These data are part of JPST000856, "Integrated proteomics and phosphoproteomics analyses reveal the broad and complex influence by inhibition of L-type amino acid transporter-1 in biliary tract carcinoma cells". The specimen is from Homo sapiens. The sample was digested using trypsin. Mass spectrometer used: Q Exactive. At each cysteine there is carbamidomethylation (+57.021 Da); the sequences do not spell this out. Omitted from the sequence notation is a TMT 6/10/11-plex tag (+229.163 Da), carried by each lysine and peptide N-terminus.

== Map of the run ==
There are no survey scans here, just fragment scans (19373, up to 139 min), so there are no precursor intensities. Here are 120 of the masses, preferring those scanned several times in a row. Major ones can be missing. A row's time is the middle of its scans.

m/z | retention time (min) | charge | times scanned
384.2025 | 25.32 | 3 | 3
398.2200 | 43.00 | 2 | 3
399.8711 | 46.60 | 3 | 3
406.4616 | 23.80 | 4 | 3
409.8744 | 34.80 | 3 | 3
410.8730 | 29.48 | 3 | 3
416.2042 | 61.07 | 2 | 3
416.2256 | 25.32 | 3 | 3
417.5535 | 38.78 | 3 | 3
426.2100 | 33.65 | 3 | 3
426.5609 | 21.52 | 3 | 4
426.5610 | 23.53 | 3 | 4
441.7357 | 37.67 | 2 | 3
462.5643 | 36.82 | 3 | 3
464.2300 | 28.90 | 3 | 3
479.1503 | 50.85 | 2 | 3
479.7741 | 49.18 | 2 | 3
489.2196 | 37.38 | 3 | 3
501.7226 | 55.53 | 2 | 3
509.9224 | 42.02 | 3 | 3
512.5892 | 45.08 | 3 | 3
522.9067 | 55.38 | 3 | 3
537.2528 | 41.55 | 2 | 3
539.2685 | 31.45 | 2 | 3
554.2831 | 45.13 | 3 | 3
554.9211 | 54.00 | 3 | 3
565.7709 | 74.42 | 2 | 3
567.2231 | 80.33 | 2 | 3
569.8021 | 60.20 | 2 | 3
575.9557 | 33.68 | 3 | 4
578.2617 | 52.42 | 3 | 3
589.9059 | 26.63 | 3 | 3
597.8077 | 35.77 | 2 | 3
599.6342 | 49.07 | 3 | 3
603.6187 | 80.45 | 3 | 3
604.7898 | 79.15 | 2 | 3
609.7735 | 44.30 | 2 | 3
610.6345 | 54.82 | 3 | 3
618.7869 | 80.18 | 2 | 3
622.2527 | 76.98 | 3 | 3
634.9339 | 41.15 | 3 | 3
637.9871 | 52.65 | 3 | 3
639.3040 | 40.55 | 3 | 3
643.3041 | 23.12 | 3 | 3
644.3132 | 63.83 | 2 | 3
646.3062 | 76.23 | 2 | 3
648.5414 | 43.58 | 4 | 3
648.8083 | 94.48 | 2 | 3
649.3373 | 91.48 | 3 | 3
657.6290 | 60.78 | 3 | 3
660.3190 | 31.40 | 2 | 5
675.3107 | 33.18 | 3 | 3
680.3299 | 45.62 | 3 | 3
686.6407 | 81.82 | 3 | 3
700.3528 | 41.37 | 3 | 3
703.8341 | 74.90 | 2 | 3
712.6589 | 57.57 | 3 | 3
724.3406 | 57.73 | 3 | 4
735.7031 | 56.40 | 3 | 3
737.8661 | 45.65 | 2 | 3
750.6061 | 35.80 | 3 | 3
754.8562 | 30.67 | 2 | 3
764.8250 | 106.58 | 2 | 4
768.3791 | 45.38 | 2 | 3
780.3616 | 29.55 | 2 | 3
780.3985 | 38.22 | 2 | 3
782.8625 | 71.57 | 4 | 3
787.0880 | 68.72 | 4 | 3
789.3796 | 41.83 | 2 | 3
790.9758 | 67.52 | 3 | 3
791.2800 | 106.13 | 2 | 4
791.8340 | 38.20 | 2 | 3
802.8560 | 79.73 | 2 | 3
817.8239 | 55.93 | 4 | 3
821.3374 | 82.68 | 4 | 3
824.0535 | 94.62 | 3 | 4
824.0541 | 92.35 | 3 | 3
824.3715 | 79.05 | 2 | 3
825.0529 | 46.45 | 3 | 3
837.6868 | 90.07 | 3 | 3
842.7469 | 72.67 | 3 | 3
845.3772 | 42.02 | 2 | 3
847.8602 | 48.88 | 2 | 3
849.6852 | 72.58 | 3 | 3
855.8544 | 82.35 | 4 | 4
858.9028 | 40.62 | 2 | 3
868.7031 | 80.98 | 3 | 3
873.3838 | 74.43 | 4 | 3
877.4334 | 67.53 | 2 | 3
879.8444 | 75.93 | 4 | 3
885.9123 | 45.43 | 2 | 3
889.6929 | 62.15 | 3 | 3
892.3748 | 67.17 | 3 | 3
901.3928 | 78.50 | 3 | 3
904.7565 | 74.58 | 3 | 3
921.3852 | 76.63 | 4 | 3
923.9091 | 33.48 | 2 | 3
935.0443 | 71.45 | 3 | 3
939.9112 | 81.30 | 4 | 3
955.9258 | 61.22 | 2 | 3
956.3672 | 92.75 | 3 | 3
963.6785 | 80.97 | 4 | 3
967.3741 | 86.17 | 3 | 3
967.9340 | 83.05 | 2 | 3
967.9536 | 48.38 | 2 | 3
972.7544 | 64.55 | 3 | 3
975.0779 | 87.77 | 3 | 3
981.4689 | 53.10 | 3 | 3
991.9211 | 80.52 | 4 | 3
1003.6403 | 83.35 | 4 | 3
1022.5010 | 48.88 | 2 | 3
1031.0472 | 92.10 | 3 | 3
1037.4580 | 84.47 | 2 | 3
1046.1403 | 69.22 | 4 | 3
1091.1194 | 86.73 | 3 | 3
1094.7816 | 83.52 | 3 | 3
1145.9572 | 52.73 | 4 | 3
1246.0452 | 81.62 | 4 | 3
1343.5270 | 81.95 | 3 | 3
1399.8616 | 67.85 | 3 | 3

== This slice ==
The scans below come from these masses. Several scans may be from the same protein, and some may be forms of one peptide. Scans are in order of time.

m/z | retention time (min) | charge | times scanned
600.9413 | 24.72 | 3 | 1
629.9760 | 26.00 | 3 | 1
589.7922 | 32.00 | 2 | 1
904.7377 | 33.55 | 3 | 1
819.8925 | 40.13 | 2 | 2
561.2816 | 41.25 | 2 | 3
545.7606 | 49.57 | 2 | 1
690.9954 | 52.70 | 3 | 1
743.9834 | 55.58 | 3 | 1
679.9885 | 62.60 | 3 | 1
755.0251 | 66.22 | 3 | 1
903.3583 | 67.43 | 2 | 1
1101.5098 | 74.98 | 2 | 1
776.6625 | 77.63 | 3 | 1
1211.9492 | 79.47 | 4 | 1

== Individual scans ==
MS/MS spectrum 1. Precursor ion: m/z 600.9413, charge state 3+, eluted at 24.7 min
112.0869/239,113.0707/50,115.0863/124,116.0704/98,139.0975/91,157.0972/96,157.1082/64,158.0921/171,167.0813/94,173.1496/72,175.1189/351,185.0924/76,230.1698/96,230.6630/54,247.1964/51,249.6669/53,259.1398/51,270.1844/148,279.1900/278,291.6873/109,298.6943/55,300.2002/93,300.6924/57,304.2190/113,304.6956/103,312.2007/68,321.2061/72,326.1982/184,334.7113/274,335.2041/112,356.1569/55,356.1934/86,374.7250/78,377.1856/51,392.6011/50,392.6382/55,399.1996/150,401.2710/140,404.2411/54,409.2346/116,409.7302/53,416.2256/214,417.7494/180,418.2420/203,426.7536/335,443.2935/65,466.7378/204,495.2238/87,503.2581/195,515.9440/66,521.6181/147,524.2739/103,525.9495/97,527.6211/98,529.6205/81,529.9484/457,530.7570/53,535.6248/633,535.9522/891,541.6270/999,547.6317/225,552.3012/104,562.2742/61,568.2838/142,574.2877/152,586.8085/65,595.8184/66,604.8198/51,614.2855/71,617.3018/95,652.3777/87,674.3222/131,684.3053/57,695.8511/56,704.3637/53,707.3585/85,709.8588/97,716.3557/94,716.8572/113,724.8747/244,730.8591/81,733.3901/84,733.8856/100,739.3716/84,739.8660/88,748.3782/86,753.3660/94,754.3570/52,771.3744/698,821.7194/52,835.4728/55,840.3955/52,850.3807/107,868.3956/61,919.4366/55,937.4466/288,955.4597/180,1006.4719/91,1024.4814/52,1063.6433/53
Possible identities:
#1 GRRS(ph)PS(ph)PGNSPSGR 99%
Source protein: Mitogen-activated protein kinase kinase kinase 1 (MAP3K1, Q13233)
Matched peaks: immonium R-17 112.0869; y1-18 157.1082; y1-17 158.0921; y1 175.1189; whole tag 230.1698; b3-17^2 291.6873; b3^2 300.2002; b4-98^2 334.7113; PGNS internal 356.1569; y8-18^2 377.1856; y4-17 399.1996; y4 416.2256; b2 443.2935; b6-98^2 466.7378; y5 503.2581; precursor-98^3 568.2838; y6 617.3018; y7 674.3222; b4-18 748.3782; y8-18 753.3660; y8 771.3744; y9-98 840.3955; y10-98 937.4466

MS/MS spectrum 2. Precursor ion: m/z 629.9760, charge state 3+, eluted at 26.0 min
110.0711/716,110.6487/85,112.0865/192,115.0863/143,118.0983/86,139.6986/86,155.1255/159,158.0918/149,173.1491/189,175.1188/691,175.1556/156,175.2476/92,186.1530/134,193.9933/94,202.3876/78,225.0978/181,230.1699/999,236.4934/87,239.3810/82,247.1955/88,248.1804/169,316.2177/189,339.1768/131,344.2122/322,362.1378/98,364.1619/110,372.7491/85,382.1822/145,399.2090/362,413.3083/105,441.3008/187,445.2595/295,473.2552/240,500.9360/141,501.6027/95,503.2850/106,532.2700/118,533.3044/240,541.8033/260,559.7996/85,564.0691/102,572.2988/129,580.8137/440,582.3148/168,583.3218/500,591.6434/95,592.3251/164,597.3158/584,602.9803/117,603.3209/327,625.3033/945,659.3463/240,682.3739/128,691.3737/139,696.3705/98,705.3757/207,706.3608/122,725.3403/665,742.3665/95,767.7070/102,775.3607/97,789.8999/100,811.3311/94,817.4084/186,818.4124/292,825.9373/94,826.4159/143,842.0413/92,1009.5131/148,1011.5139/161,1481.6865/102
Possible identities:
#1 NEHDKT(ph)PEHSR 99%
Source protein: Paired amphipathic helix protein Sin3b (SIN3B, O75182)
Matched peaks: immonium H 110.0711; immonium R-17 112.0865; y1-17 158.0918; y1 175.1188; HS internal 225.0978; whole tag 230.1699; a1 316.2177; b1 344.2122; PEH internal 364.1619; y3-17 382.1822; y3 399.2090; a2 445.2595; b2 473.2552; y7-98^2 533.3044; b5^2 541.8033; a3 582.3148; b6-98^2 583.3218; precursor-98^3 597.3158; y5 625.3033; y9-98^2 659.3463; b8-98^2 696.3705; b4 725.3403

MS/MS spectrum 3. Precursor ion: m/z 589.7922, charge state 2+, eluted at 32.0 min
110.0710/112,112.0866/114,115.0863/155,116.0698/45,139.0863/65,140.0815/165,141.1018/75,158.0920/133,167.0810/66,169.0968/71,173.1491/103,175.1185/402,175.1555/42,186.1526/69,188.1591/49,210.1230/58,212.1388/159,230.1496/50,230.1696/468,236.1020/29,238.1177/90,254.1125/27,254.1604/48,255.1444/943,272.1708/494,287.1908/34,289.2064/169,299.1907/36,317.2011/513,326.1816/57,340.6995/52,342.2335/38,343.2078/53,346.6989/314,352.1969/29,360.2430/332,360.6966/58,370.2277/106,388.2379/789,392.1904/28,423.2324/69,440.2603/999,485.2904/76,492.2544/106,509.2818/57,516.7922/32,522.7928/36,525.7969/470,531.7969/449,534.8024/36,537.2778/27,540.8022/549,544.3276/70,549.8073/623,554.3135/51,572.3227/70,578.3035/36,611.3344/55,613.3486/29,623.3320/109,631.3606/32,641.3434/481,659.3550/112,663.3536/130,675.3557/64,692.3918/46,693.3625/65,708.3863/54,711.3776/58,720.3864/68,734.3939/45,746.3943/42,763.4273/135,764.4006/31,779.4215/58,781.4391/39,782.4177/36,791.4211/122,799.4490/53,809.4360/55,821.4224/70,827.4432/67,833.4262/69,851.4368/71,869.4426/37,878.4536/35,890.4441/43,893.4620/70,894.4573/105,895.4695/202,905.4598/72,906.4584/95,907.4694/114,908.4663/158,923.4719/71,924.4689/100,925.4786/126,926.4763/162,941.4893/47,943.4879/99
Possible identities:
#1 SAPSS(ph)PAPR 80%
#2 SAPS(ph)SPAPR 15%
Source protein: DENN domain-containing protein 4B (DENND4B, O75064)
Matched peaks (first sequence): immonium R-17 112.0866; AP-28 internal 141.1018; y1-17 158.0920; AP internal 169.0968; y1 175.1185; whole tag 230.1696; y2-18 254.1604; y2-17 255.1444; y2 272.1708; a1 289.2064; b1 317.2011; y3-17 326.1816; y3 343.2078; a2 360.2430; b2-18 370.2277; b2 388.2379; y4-17 423.2324; y4 440.2603; b3 485.2904; y5-98 509.2818; precursor-98^2 540.8022; a4 544.3276; b4-18 554.3135; b4 572.3227; b5-98 641.3434; y7-98 693.3625; y8-98 764.4006; b7-98 809.4360

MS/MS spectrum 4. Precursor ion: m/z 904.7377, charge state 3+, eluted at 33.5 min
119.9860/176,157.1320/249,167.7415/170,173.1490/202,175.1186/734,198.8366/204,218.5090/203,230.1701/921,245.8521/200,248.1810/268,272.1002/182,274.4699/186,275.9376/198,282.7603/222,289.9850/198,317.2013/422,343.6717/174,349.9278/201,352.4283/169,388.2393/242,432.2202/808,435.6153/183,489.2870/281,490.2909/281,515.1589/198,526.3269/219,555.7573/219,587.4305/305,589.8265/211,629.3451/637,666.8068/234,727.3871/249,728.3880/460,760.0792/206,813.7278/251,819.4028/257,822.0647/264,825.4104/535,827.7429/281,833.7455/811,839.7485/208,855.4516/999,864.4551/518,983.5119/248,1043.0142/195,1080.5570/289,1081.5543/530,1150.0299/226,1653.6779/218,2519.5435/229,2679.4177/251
Possible identities: unknown

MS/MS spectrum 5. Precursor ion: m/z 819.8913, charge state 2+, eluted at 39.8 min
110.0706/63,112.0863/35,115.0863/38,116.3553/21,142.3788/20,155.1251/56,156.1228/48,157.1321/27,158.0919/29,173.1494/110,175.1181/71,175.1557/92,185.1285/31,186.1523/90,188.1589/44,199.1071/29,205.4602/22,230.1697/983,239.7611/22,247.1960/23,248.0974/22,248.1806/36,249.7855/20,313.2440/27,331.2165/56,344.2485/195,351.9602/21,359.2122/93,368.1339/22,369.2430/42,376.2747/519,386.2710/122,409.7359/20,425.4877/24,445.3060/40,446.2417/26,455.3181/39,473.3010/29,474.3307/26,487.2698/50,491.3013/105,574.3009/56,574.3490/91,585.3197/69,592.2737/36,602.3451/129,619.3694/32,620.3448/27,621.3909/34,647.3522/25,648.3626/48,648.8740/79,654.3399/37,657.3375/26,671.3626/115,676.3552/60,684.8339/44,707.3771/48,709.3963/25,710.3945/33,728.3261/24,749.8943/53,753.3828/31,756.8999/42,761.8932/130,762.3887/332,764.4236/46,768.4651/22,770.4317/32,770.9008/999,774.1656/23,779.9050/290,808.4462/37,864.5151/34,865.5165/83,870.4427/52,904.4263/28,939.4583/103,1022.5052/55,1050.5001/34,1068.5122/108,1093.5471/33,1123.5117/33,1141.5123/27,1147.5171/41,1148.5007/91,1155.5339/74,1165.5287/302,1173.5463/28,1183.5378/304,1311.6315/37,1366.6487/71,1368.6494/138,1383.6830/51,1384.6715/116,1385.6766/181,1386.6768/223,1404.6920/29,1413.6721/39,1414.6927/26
Possible identities:
#1 RSES(ph)YSEDK 99%
Source protein: Biorientation of chromosomes in cell division protein 1-like 1 (BOD1L1, Q8NFC6)
Matched peaks: immonium R-17 112.0863; whole tag 230.1697; y1 376.2747; b1 386.2710; a2 445.3060; b2 473.3010; y2 491.3013; a3 574.3490; b3-17 585.3197; b3 602.3451; y3 620.3448; b4-98 671.3626; y4 707.3771; precursor-98^2 770.9008; y5 870.4427; y6-98 939.4583; b7-98 1050.5001; y7-98 1068.5122; y8-98 1155.5339; b8-98 1165.5287

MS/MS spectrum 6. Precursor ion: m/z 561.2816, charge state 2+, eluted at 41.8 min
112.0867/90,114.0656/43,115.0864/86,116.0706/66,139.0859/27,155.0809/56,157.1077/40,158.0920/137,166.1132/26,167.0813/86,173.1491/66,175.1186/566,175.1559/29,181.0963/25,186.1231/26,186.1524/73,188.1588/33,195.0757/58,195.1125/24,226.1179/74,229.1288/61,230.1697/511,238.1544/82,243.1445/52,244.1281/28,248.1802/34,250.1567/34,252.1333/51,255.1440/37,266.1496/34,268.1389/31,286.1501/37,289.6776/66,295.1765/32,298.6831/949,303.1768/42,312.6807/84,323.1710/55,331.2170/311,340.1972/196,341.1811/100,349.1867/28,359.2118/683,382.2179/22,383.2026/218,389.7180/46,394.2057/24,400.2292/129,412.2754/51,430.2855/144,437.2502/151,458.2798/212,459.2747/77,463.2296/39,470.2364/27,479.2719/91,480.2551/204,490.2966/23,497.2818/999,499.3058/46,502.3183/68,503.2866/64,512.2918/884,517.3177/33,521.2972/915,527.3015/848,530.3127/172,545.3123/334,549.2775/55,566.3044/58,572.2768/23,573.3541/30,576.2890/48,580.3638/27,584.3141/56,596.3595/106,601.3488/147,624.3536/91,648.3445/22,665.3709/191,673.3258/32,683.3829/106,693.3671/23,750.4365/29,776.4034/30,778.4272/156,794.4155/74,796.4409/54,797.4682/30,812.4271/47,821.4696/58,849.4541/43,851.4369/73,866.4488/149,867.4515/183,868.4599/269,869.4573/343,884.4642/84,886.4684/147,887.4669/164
Possible identities:
#1 EVS(ph)PPGAR 99%
Source protein: Biorientation of chromosomes in cell division protein 1-like 1 (BOD1L1, Q8NFC6)
Matched peaks: immonium R-17 112.0867; PG internal 155.0809; y1-18 157.1077; y1-17 158.0920; y1 175.1186; PP internal 195.1125; PGA internal 226.1179; y2-17 229.1288; whole tag 230.1697; PPG internal 252.1333; y3-17 286.1501; y3 303.1768; PPGA internal 323.1710; a1 331.2170; b1 359.2118; y4-18 382.2179; y4-17 383.2026; y4 400.2292; a2 430.2855; b2 458.2798; y5-17 480.2551; y5 497.2818; precursor-98^2 512.2918; b3-98 527.3015; y6-98 566.3044; b4-98 624.3536; y7-98 665.3709; b6-98 778.4272

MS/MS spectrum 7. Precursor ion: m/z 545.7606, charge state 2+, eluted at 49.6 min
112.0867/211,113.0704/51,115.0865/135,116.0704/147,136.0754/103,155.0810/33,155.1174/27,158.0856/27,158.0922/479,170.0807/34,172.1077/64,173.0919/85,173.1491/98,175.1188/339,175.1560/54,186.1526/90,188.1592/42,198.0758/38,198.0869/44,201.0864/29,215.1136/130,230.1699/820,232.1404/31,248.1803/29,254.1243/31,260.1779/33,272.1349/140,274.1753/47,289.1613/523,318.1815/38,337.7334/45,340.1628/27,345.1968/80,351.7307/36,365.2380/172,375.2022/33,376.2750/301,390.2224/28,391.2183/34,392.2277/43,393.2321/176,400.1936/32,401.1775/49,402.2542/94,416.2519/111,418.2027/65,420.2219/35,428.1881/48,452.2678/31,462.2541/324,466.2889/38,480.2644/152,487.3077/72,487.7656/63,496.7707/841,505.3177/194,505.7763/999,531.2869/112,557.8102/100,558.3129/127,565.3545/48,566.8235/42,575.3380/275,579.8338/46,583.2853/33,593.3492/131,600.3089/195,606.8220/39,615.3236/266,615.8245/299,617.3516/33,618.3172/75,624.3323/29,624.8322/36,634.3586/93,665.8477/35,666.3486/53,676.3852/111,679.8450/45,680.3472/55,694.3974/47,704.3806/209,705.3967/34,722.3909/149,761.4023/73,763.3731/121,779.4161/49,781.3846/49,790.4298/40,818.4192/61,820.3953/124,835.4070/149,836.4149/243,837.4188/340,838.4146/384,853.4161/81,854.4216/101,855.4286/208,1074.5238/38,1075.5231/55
Possible identities:
#1 YS(ph)LEGGR 99%
Source protein: Ankyrin-2 (ANK2, Q01484)
Matched peaks: immonium R-17 112.0867; immonium Y 136.0754; y1-17 158.0922; y1 175.1188; y2-17 215.1136; whole tag 230.1699; y2 232.1404; y3-17 272.1349; y3 289.1613; a1 365.2380; b1 393.2321; y4-18 400.1936; y4-17 401.1775; y4 418.2027; b2-98 462.2541; precursor-98^2 496.7707; y5 531.2869; b3-98 575.3380; y6-98 600.3089; b4-98 704.3806; b5-98 761.4023; b6-98 818.4192

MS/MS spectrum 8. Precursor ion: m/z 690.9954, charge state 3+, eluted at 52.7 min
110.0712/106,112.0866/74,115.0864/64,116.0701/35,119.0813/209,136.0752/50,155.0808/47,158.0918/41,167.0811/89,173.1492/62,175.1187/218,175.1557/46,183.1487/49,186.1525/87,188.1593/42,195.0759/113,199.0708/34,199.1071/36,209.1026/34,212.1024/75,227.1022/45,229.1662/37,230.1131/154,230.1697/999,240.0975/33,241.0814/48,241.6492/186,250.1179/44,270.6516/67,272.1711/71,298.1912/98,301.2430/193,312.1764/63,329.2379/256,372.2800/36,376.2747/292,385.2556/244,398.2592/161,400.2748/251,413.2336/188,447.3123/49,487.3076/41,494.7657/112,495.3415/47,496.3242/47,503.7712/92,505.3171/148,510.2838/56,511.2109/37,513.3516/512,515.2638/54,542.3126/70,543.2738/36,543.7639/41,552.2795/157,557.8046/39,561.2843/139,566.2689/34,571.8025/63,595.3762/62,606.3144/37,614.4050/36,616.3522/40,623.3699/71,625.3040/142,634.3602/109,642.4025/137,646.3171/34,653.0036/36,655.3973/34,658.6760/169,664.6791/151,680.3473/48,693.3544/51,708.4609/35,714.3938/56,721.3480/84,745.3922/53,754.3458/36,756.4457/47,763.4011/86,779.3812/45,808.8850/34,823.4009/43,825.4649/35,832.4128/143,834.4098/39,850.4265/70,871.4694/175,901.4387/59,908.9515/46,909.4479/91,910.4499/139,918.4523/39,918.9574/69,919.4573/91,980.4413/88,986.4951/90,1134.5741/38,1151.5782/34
Possible identities:
#1 GGS(ph)PIIQEPEEPSEHR 80%
Source protein: Ankyrin-2 (ANK2, Q01484), if the peptide is right
Matched peaks: immonium H 110.0712; immonium R-17 112.0866; y1-17 158.0918; y1 175.1187; whole tag 230.1697; y2 312.1764; b3-98 413.2336; b4-98 510.2838; b3 511.2109; b5-98 623.3699; y5 625.3040; a5 693.3544; b5 721.3480; y6 754.3458; y8 980.4413

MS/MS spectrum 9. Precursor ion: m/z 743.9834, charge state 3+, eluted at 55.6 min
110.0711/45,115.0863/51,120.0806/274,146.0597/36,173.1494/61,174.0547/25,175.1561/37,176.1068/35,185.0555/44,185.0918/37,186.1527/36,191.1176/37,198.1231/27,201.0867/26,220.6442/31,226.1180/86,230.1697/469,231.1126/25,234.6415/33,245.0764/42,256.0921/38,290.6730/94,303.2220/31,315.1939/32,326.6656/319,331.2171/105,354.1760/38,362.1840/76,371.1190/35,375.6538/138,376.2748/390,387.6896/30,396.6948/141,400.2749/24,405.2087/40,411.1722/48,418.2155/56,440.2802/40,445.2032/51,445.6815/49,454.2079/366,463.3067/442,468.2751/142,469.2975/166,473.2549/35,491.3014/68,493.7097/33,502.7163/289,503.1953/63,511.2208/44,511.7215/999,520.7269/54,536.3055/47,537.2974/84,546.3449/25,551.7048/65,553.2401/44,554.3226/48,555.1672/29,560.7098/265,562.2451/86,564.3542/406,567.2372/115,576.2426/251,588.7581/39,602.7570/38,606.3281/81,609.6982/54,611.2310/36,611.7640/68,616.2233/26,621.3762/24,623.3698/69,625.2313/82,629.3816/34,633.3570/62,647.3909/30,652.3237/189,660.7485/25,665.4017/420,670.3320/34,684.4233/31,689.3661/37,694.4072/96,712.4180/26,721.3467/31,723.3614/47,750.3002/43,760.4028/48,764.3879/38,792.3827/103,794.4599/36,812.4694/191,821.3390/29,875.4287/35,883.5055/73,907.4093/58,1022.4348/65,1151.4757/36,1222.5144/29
Possible identities:
#1 THS(ph)DAS(ph)DDEAFTTSK 99%
Source protein: Rho GTPase-activating protein 5 (ARHGAP5, Q13017)
Matched peaks: immonium H 110.0711; immonium F 120.0806; EA internal 201.0867; whole tag 230.1697; b2^2 234.6415; DE internal 245.0764; a1 303.2220; b4-98^2 326.6656; b1 331.2171; b5-98^2 362.1840; b4^2 375.6538; y1 376.2748; b5^2 411.1722; a2 440.2802; b6-98^2 445.6815; y2 463.3067; b2 468.2751; b7-98^2 503.1953; b3-98 537.2974; y3-18 546.3449; b8-98^2 560.7098; y3 564.3542; b8^2 609.6982; b9-98^2 625.2313; y4-18 647.3909; b4-98 652.3237; b10-98^2 660.7485; y4 665.4017; b5-98 723.3614; b4 750.3002; y5-18 794.4599; y5 812.4694; b5 821.3390; y6 883.5055

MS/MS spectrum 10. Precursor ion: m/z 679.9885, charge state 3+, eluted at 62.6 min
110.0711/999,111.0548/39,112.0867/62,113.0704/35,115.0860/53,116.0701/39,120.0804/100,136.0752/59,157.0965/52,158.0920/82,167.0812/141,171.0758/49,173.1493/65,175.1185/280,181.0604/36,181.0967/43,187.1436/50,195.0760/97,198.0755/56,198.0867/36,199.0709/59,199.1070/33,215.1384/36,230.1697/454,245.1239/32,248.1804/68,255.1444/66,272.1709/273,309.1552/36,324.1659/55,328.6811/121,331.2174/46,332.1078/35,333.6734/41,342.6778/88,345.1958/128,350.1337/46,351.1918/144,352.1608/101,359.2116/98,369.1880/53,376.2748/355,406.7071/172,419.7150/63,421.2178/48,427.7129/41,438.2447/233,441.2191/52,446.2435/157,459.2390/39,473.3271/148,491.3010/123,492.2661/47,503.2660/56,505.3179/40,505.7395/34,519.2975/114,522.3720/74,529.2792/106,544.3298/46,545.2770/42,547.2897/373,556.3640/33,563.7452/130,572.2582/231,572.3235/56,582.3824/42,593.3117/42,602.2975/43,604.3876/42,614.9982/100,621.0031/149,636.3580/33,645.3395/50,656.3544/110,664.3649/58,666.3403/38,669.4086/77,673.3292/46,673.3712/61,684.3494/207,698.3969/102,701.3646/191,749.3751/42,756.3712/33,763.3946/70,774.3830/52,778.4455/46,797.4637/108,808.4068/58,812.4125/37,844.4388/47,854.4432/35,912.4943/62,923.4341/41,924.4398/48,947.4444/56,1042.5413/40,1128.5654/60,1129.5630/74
Possible identities:
#1 ESTHQSEDVFLPS(ph)PR 99%
Source protein: Rho GTPase-activating protein 5 (ARHGAP5, Q13017)
Matched peaks: immonium H 110.0711; immonium R-17 112.0867; immonium F 120.0804; y1-17 158.0920; y1 175.1185; whole tag 230.1697; y2-17 255.1444; y2 272.1709; a1 331.2174; SED internal 332.1078; b4-18^2 333.6734; b4^2 342.6778; b1 359.2116; b5^2 406.7071; y4-98 438.2447; b6-18^2 441.2191; b2 446.2435; y8^2 505.7395; a3 519.2975; b3-18 529.2792; b3 547.2897; b8-17^2 563.7452; b8^2 572.2582; a4 656.3544; b4-18 666.3403; b4 684.3494; y6-98 698.3969; y7-98 797.4637; b5 812.4125; y8-98 912.4943; y10-98 1128.5654; y10-98 13C 1129.5630

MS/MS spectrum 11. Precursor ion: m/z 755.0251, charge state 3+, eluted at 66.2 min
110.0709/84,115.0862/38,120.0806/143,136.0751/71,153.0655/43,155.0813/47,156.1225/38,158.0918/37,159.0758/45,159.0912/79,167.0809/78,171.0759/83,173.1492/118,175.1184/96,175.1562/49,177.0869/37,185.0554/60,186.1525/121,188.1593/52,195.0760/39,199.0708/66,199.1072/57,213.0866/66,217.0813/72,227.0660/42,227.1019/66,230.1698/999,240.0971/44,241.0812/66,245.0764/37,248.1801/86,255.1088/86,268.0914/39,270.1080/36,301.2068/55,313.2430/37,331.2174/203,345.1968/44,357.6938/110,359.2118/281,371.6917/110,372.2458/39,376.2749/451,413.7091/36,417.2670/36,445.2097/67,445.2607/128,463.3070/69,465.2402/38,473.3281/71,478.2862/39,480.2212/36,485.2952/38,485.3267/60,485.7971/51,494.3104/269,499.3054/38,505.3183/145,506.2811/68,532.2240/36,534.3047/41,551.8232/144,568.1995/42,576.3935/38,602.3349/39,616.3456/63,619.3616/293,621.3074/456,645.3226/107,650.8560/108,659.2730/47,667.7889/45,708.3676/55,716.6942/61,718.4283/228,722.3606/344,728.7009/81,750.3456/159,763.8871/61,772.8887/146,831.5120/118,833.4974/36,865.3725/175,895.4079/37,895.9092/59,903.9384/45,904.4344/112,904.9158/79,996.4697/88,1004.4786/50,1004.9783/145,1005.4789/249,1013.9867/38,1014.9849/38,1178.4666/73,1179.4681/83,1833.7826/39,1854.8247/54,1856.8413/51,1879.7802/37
Possible identities:
#1 EFDEDS(ph)EDRLVNEK 99%
Source protein: Septin-9 (SEPTIN9, Q9UHD8)
Matched peaks: immonium F 120.0806; DE-28 internal 217.0813; DE-18 internal 227.0660; whole tag 230.1698; DE internal 245.0764; a1 331.2174; b1 359.2118; y1 376.2749; a2 478.2862; y6-17^2 485.7971; y6^2 494.3104; y2 505.3183; b2 506.2811; y7^2 551.8232; y3-17 602.3349; y8^2 616.3456; y3 619.3616; b3 621.3074; y9-98^2 650.8560; b9-98^2 667.7889; y10-98^2 708.3676; y4 718.4283; precursor-98^3 722.3606; b4 750.3456; y11-98^2 772.8887; y5 831.5120; b5 865.3725; b13-98^2 895.4079; b13-98^2 13C 895.9092; y13-98^2 903.9384; b8-98 1178.4666; b8-98 13C 1179.4681

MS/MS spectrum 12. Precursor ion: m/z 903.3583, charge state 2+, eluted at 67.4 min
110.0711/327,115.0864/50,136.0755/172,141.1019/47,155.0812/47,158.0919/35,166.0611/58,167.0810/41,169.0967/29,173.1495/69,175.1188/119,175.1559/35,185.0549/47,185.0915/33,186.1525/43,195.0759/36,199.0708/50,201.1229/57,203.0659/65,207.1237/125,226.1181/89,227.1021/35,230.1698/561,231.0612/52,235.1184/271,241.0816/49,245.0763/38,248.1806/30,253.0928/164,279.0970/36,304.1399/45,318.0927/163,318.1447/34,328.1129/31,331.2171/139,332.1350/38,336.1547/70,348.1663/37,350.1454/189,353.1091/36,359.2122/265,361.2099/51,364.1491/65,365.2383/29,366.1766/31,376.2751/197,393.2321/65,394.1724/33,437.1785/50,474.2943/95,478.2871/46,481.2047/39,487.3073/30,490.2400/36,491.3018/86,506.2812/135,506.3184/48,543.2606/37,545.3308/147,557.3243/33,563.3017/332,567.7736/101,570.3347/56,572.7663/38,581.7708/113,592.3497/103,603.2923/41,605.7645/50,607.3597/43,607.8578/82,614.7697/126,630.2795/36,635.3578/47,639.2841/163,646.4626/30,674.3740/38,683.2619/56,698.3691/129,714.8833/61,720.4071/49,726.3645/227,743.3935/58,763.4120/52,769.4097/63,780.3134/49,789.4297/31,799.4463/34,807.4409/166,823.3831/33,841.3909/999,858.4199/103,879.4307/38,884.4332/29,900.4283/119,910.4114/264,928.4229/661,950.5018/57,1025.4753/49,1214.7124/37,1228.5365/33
Possible identities:
#1 EFGYDSPHDLDS(ph)D 99%
Source protein: Probable RNA polymerase II nuclear localization protein SLC7A6OS (SLC7A6OS, Q96CW6)
Matched peaks: immonium H 110.0711; immonium Y 136.0755; SP-18 internal 167.0810; SP internal 185.0915; y2-98 203.0659; PH-28 internal 207.1237; whole tag 230.1698; PH internal 235.1184; HD internal 253.0928; YD internal 279.0970; y3-98 318.0927; a1 331.2171; PHD internal 350.1454; b1 359.2122; HDL internal 366.1766; DSPH internal 437.1785; a2 478.2871; HDLD internal 481.2047; b2 506.2812; b3 563.3017; b8-18^2 572.7663; b8^2 581.7708; b9-18^2 630.2795; b9^2 639.2841; y6-98 683.2619; a4 698.3691; b4 726.3645; y7-98 780.3134; b5-18 823.3831; b5 841.3909; a6 900.4283; b6-18 910.4114; b6 928.4229; b7 1025.4753

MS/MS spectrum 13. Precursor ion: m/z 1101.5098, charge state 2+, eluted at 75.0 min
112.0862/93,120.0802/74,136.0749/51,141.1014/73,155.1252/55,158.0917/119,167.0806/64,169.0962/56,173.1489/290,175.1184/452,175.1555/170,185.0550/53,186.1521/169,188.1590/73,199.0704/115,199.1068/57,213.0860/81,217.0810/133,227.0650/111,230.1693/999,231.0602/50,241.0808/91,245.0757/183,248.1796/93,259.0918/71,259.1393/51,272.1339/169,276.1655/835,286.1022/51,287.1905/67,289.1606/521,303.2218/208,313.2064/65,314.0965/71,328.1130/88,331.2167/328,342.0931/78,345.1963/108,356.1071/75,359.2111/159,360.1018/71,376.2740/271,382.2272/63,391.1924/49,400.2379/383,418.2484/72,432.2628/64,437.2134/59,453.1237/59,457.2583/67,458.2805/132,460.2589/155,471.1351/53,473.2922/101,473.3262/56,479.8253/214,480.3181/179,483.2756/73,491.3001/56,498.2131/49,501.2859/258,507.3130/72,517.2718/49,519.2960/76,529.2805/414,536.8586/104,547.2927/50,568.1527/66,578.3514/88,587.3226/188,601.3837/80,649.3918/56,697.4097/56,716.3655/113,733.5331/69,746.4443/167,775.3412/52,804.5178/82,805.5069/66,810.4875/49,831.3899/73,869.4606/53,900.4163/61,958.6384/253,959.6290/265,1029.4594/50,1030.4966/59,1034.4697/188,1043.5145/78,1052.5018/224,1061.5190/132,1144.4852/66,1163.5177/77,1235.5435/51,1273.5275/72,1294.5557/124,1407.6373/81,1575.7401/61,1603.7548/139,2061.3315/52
Possible identities:
#1 TST(ph)PVIMEGVQEETDTR 80%
#2 TS(ph)TPVIMEGVQEETDTR 20%
Source protein: Biorientation of chromosomes in cell division protein 1-like 1 (BOD1L1, Q8NFC6)
Matched peaks (first sequence): immonium R-17 112.0862; y1-17 158.0917; y1 175.1184; whole tag 230.1693; y2-17 259.1393; y2 276.1655; a1 303.2218; b1 331.2167; y3 391.1924; b2-18 400.2379; b2 418.2484; b3-98 501.2859; b5-98 697.4097; b6-98 810.4875; y9 1034.4697; y10 1163.5177; y11 1294.5557; y12 1407.6373; y14 1603.7548

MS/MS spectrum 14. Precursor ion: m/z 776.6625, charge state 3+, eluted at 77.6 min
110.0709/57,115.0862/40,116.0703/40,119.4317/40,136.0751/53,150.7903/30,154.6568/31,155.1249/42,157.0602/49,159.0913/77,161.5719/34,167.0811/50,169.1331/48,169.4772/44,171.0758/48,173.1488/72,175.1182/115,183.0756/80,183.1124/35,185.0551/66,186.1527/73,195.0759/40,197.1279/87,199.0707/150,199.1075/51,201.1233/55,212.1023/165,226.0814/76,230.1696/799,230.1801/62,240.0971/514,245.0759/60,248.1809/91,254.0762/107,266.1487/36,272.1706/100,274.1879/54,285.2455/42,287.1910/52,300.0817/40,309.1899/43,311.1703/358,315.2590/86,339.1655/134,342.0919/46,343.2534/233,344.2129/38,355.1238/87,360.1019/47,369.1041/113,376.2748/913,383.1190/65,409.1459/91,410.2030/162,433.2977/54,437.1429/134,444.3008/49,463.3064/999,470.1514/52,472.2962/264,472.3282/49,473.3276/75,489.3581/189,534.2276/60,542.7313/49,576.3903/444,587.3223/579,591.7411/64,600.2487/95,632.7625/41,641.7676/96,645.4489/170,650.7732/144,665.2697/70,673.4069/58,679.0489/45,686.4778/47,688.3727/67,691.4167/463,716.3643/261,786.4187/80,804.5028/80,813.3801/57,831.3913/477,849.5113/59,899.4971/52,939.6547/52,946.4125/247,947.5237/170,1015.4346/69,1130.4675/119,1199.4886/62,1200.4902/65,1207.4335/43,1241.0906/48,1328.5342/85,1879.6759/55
Possible identities:
#1 LEDEDDS(ph)DS(ph)ELDLSK 99%
Source protein: Chromodomain-helicase-DNA-binding protein 8 (CHD8, Q9HCK8)
Matched peaks: LS-18 internal 183.1124; LS internal 201.1233; whole tag 230.1696; ED internal 245.0759; a1 315.2590; DED-18 internal 342.0919; b1 343.2534; DED internal 360.1019; y1 376.2748; a2 444.3008; y2 463.3064; b2 472.2962; y3 576.3903; b3 587.3223; y4-18 673.4069; a4 688.3727; y4 691.4167; b4 716.3643; y5 804.5028; b5-18 813.3801; b5 831.3913; b6 946.4125; b7-98 1015.4346; b8-98 1130.4675

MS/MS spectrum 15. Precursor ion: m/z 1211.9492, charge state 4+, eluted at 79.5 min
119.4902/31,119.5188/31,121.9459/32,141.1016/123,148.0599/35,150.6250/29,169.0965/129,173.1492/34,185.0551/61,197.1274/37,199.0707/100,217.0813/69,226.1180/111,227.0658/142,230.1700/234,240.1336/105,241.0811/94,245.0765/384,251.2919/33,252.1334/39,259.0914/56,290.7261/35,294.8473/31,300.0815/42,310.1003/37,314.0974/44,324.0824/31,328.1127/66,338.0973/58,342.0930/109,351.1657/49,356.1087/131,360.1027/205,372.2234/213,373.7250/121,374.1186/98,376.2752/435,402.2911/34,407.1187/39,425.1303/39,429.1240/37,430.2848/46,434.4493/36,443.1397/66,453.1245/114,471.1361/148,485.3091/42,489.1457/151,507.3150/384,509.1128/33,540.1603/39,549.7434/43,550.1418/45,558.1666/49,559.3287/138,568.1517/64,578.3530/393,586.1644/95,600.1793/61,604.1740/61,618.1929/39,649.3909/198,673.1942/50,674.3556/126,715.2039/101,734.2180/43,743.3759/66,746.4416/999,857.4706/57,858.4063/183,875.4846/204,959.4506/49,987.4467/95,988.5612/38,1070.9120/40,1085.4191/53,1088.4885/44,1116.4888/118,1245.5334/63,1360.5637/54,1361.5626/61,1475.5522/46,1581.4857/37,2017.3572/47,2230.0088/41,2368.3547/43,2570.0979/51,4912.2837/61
Possible identities: none found

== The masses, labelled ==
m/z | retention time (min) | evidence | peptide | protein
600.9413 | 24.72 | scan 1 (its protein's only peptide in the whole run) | GRRS(ph)PS(ph)PGNSPSGR | MAP3K1 (rests on one peptide)
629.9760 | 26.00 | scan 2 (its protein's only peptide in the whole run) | NEHDKT(ph)PEHSR | SIN3B (rests on one peptide)
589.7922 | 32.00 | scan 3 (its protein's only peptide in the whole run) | SAPSS(ph)PAPR (site uncertain) | DENND4B (rests on one peptide)
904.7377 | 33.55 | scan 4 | unassigned | -
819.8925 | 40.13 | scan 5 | RSES(ph)YSEDK | BOD1L1
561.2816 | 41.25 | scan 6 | EVS(ph)PPGAR | BOD1L1
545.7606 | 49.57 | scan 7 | YS(ph)LEGGR | ANK2
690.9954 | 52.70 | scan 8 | GGS(ph)PIIQEPEEPSEHR (uncertain) | ANK2, if the peptide is right
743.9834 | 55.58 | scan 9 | THS(ph)DAS(ph)DDEAFTTSK | ARHGAP5
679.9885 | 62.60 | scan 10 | ESTHQSEDVFLPS(ph)PR | ARHGAP5
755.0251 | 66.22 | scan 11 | EFDEDS(ph)EDRLVNEK | SEPTIN9
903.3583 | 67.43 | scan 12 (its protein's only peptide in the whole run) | EFGYDSPHDLDS(ph)D | SLC7A6OS (rests on one peptide)
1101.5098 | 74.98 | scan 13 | TST(ph)PVIMEGVQEETDTR (site uncertain) | BOD1L1
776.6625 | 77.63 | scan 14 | LEDEDDS(ph)DS(ph)ELDLSK | CHD8
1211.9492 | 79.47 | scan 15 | unassigned | -

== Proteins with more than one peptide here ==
- Scans 5, 6 and 13: 3 peptides of Biorientation of chromosomes in cell division protein 1-like 1 (BOD1L1, Q8NFC6). These scans cover residues 658-674, 867-875 and 3027-3034 of its 3051 residues.
- Scans 9 and 10: 2 peptides of Rho GTPase-activating protein 5 (ARHGAP5, Q13017). These scans cover residues 956-970 and 1171-1185 of its 1502 residues.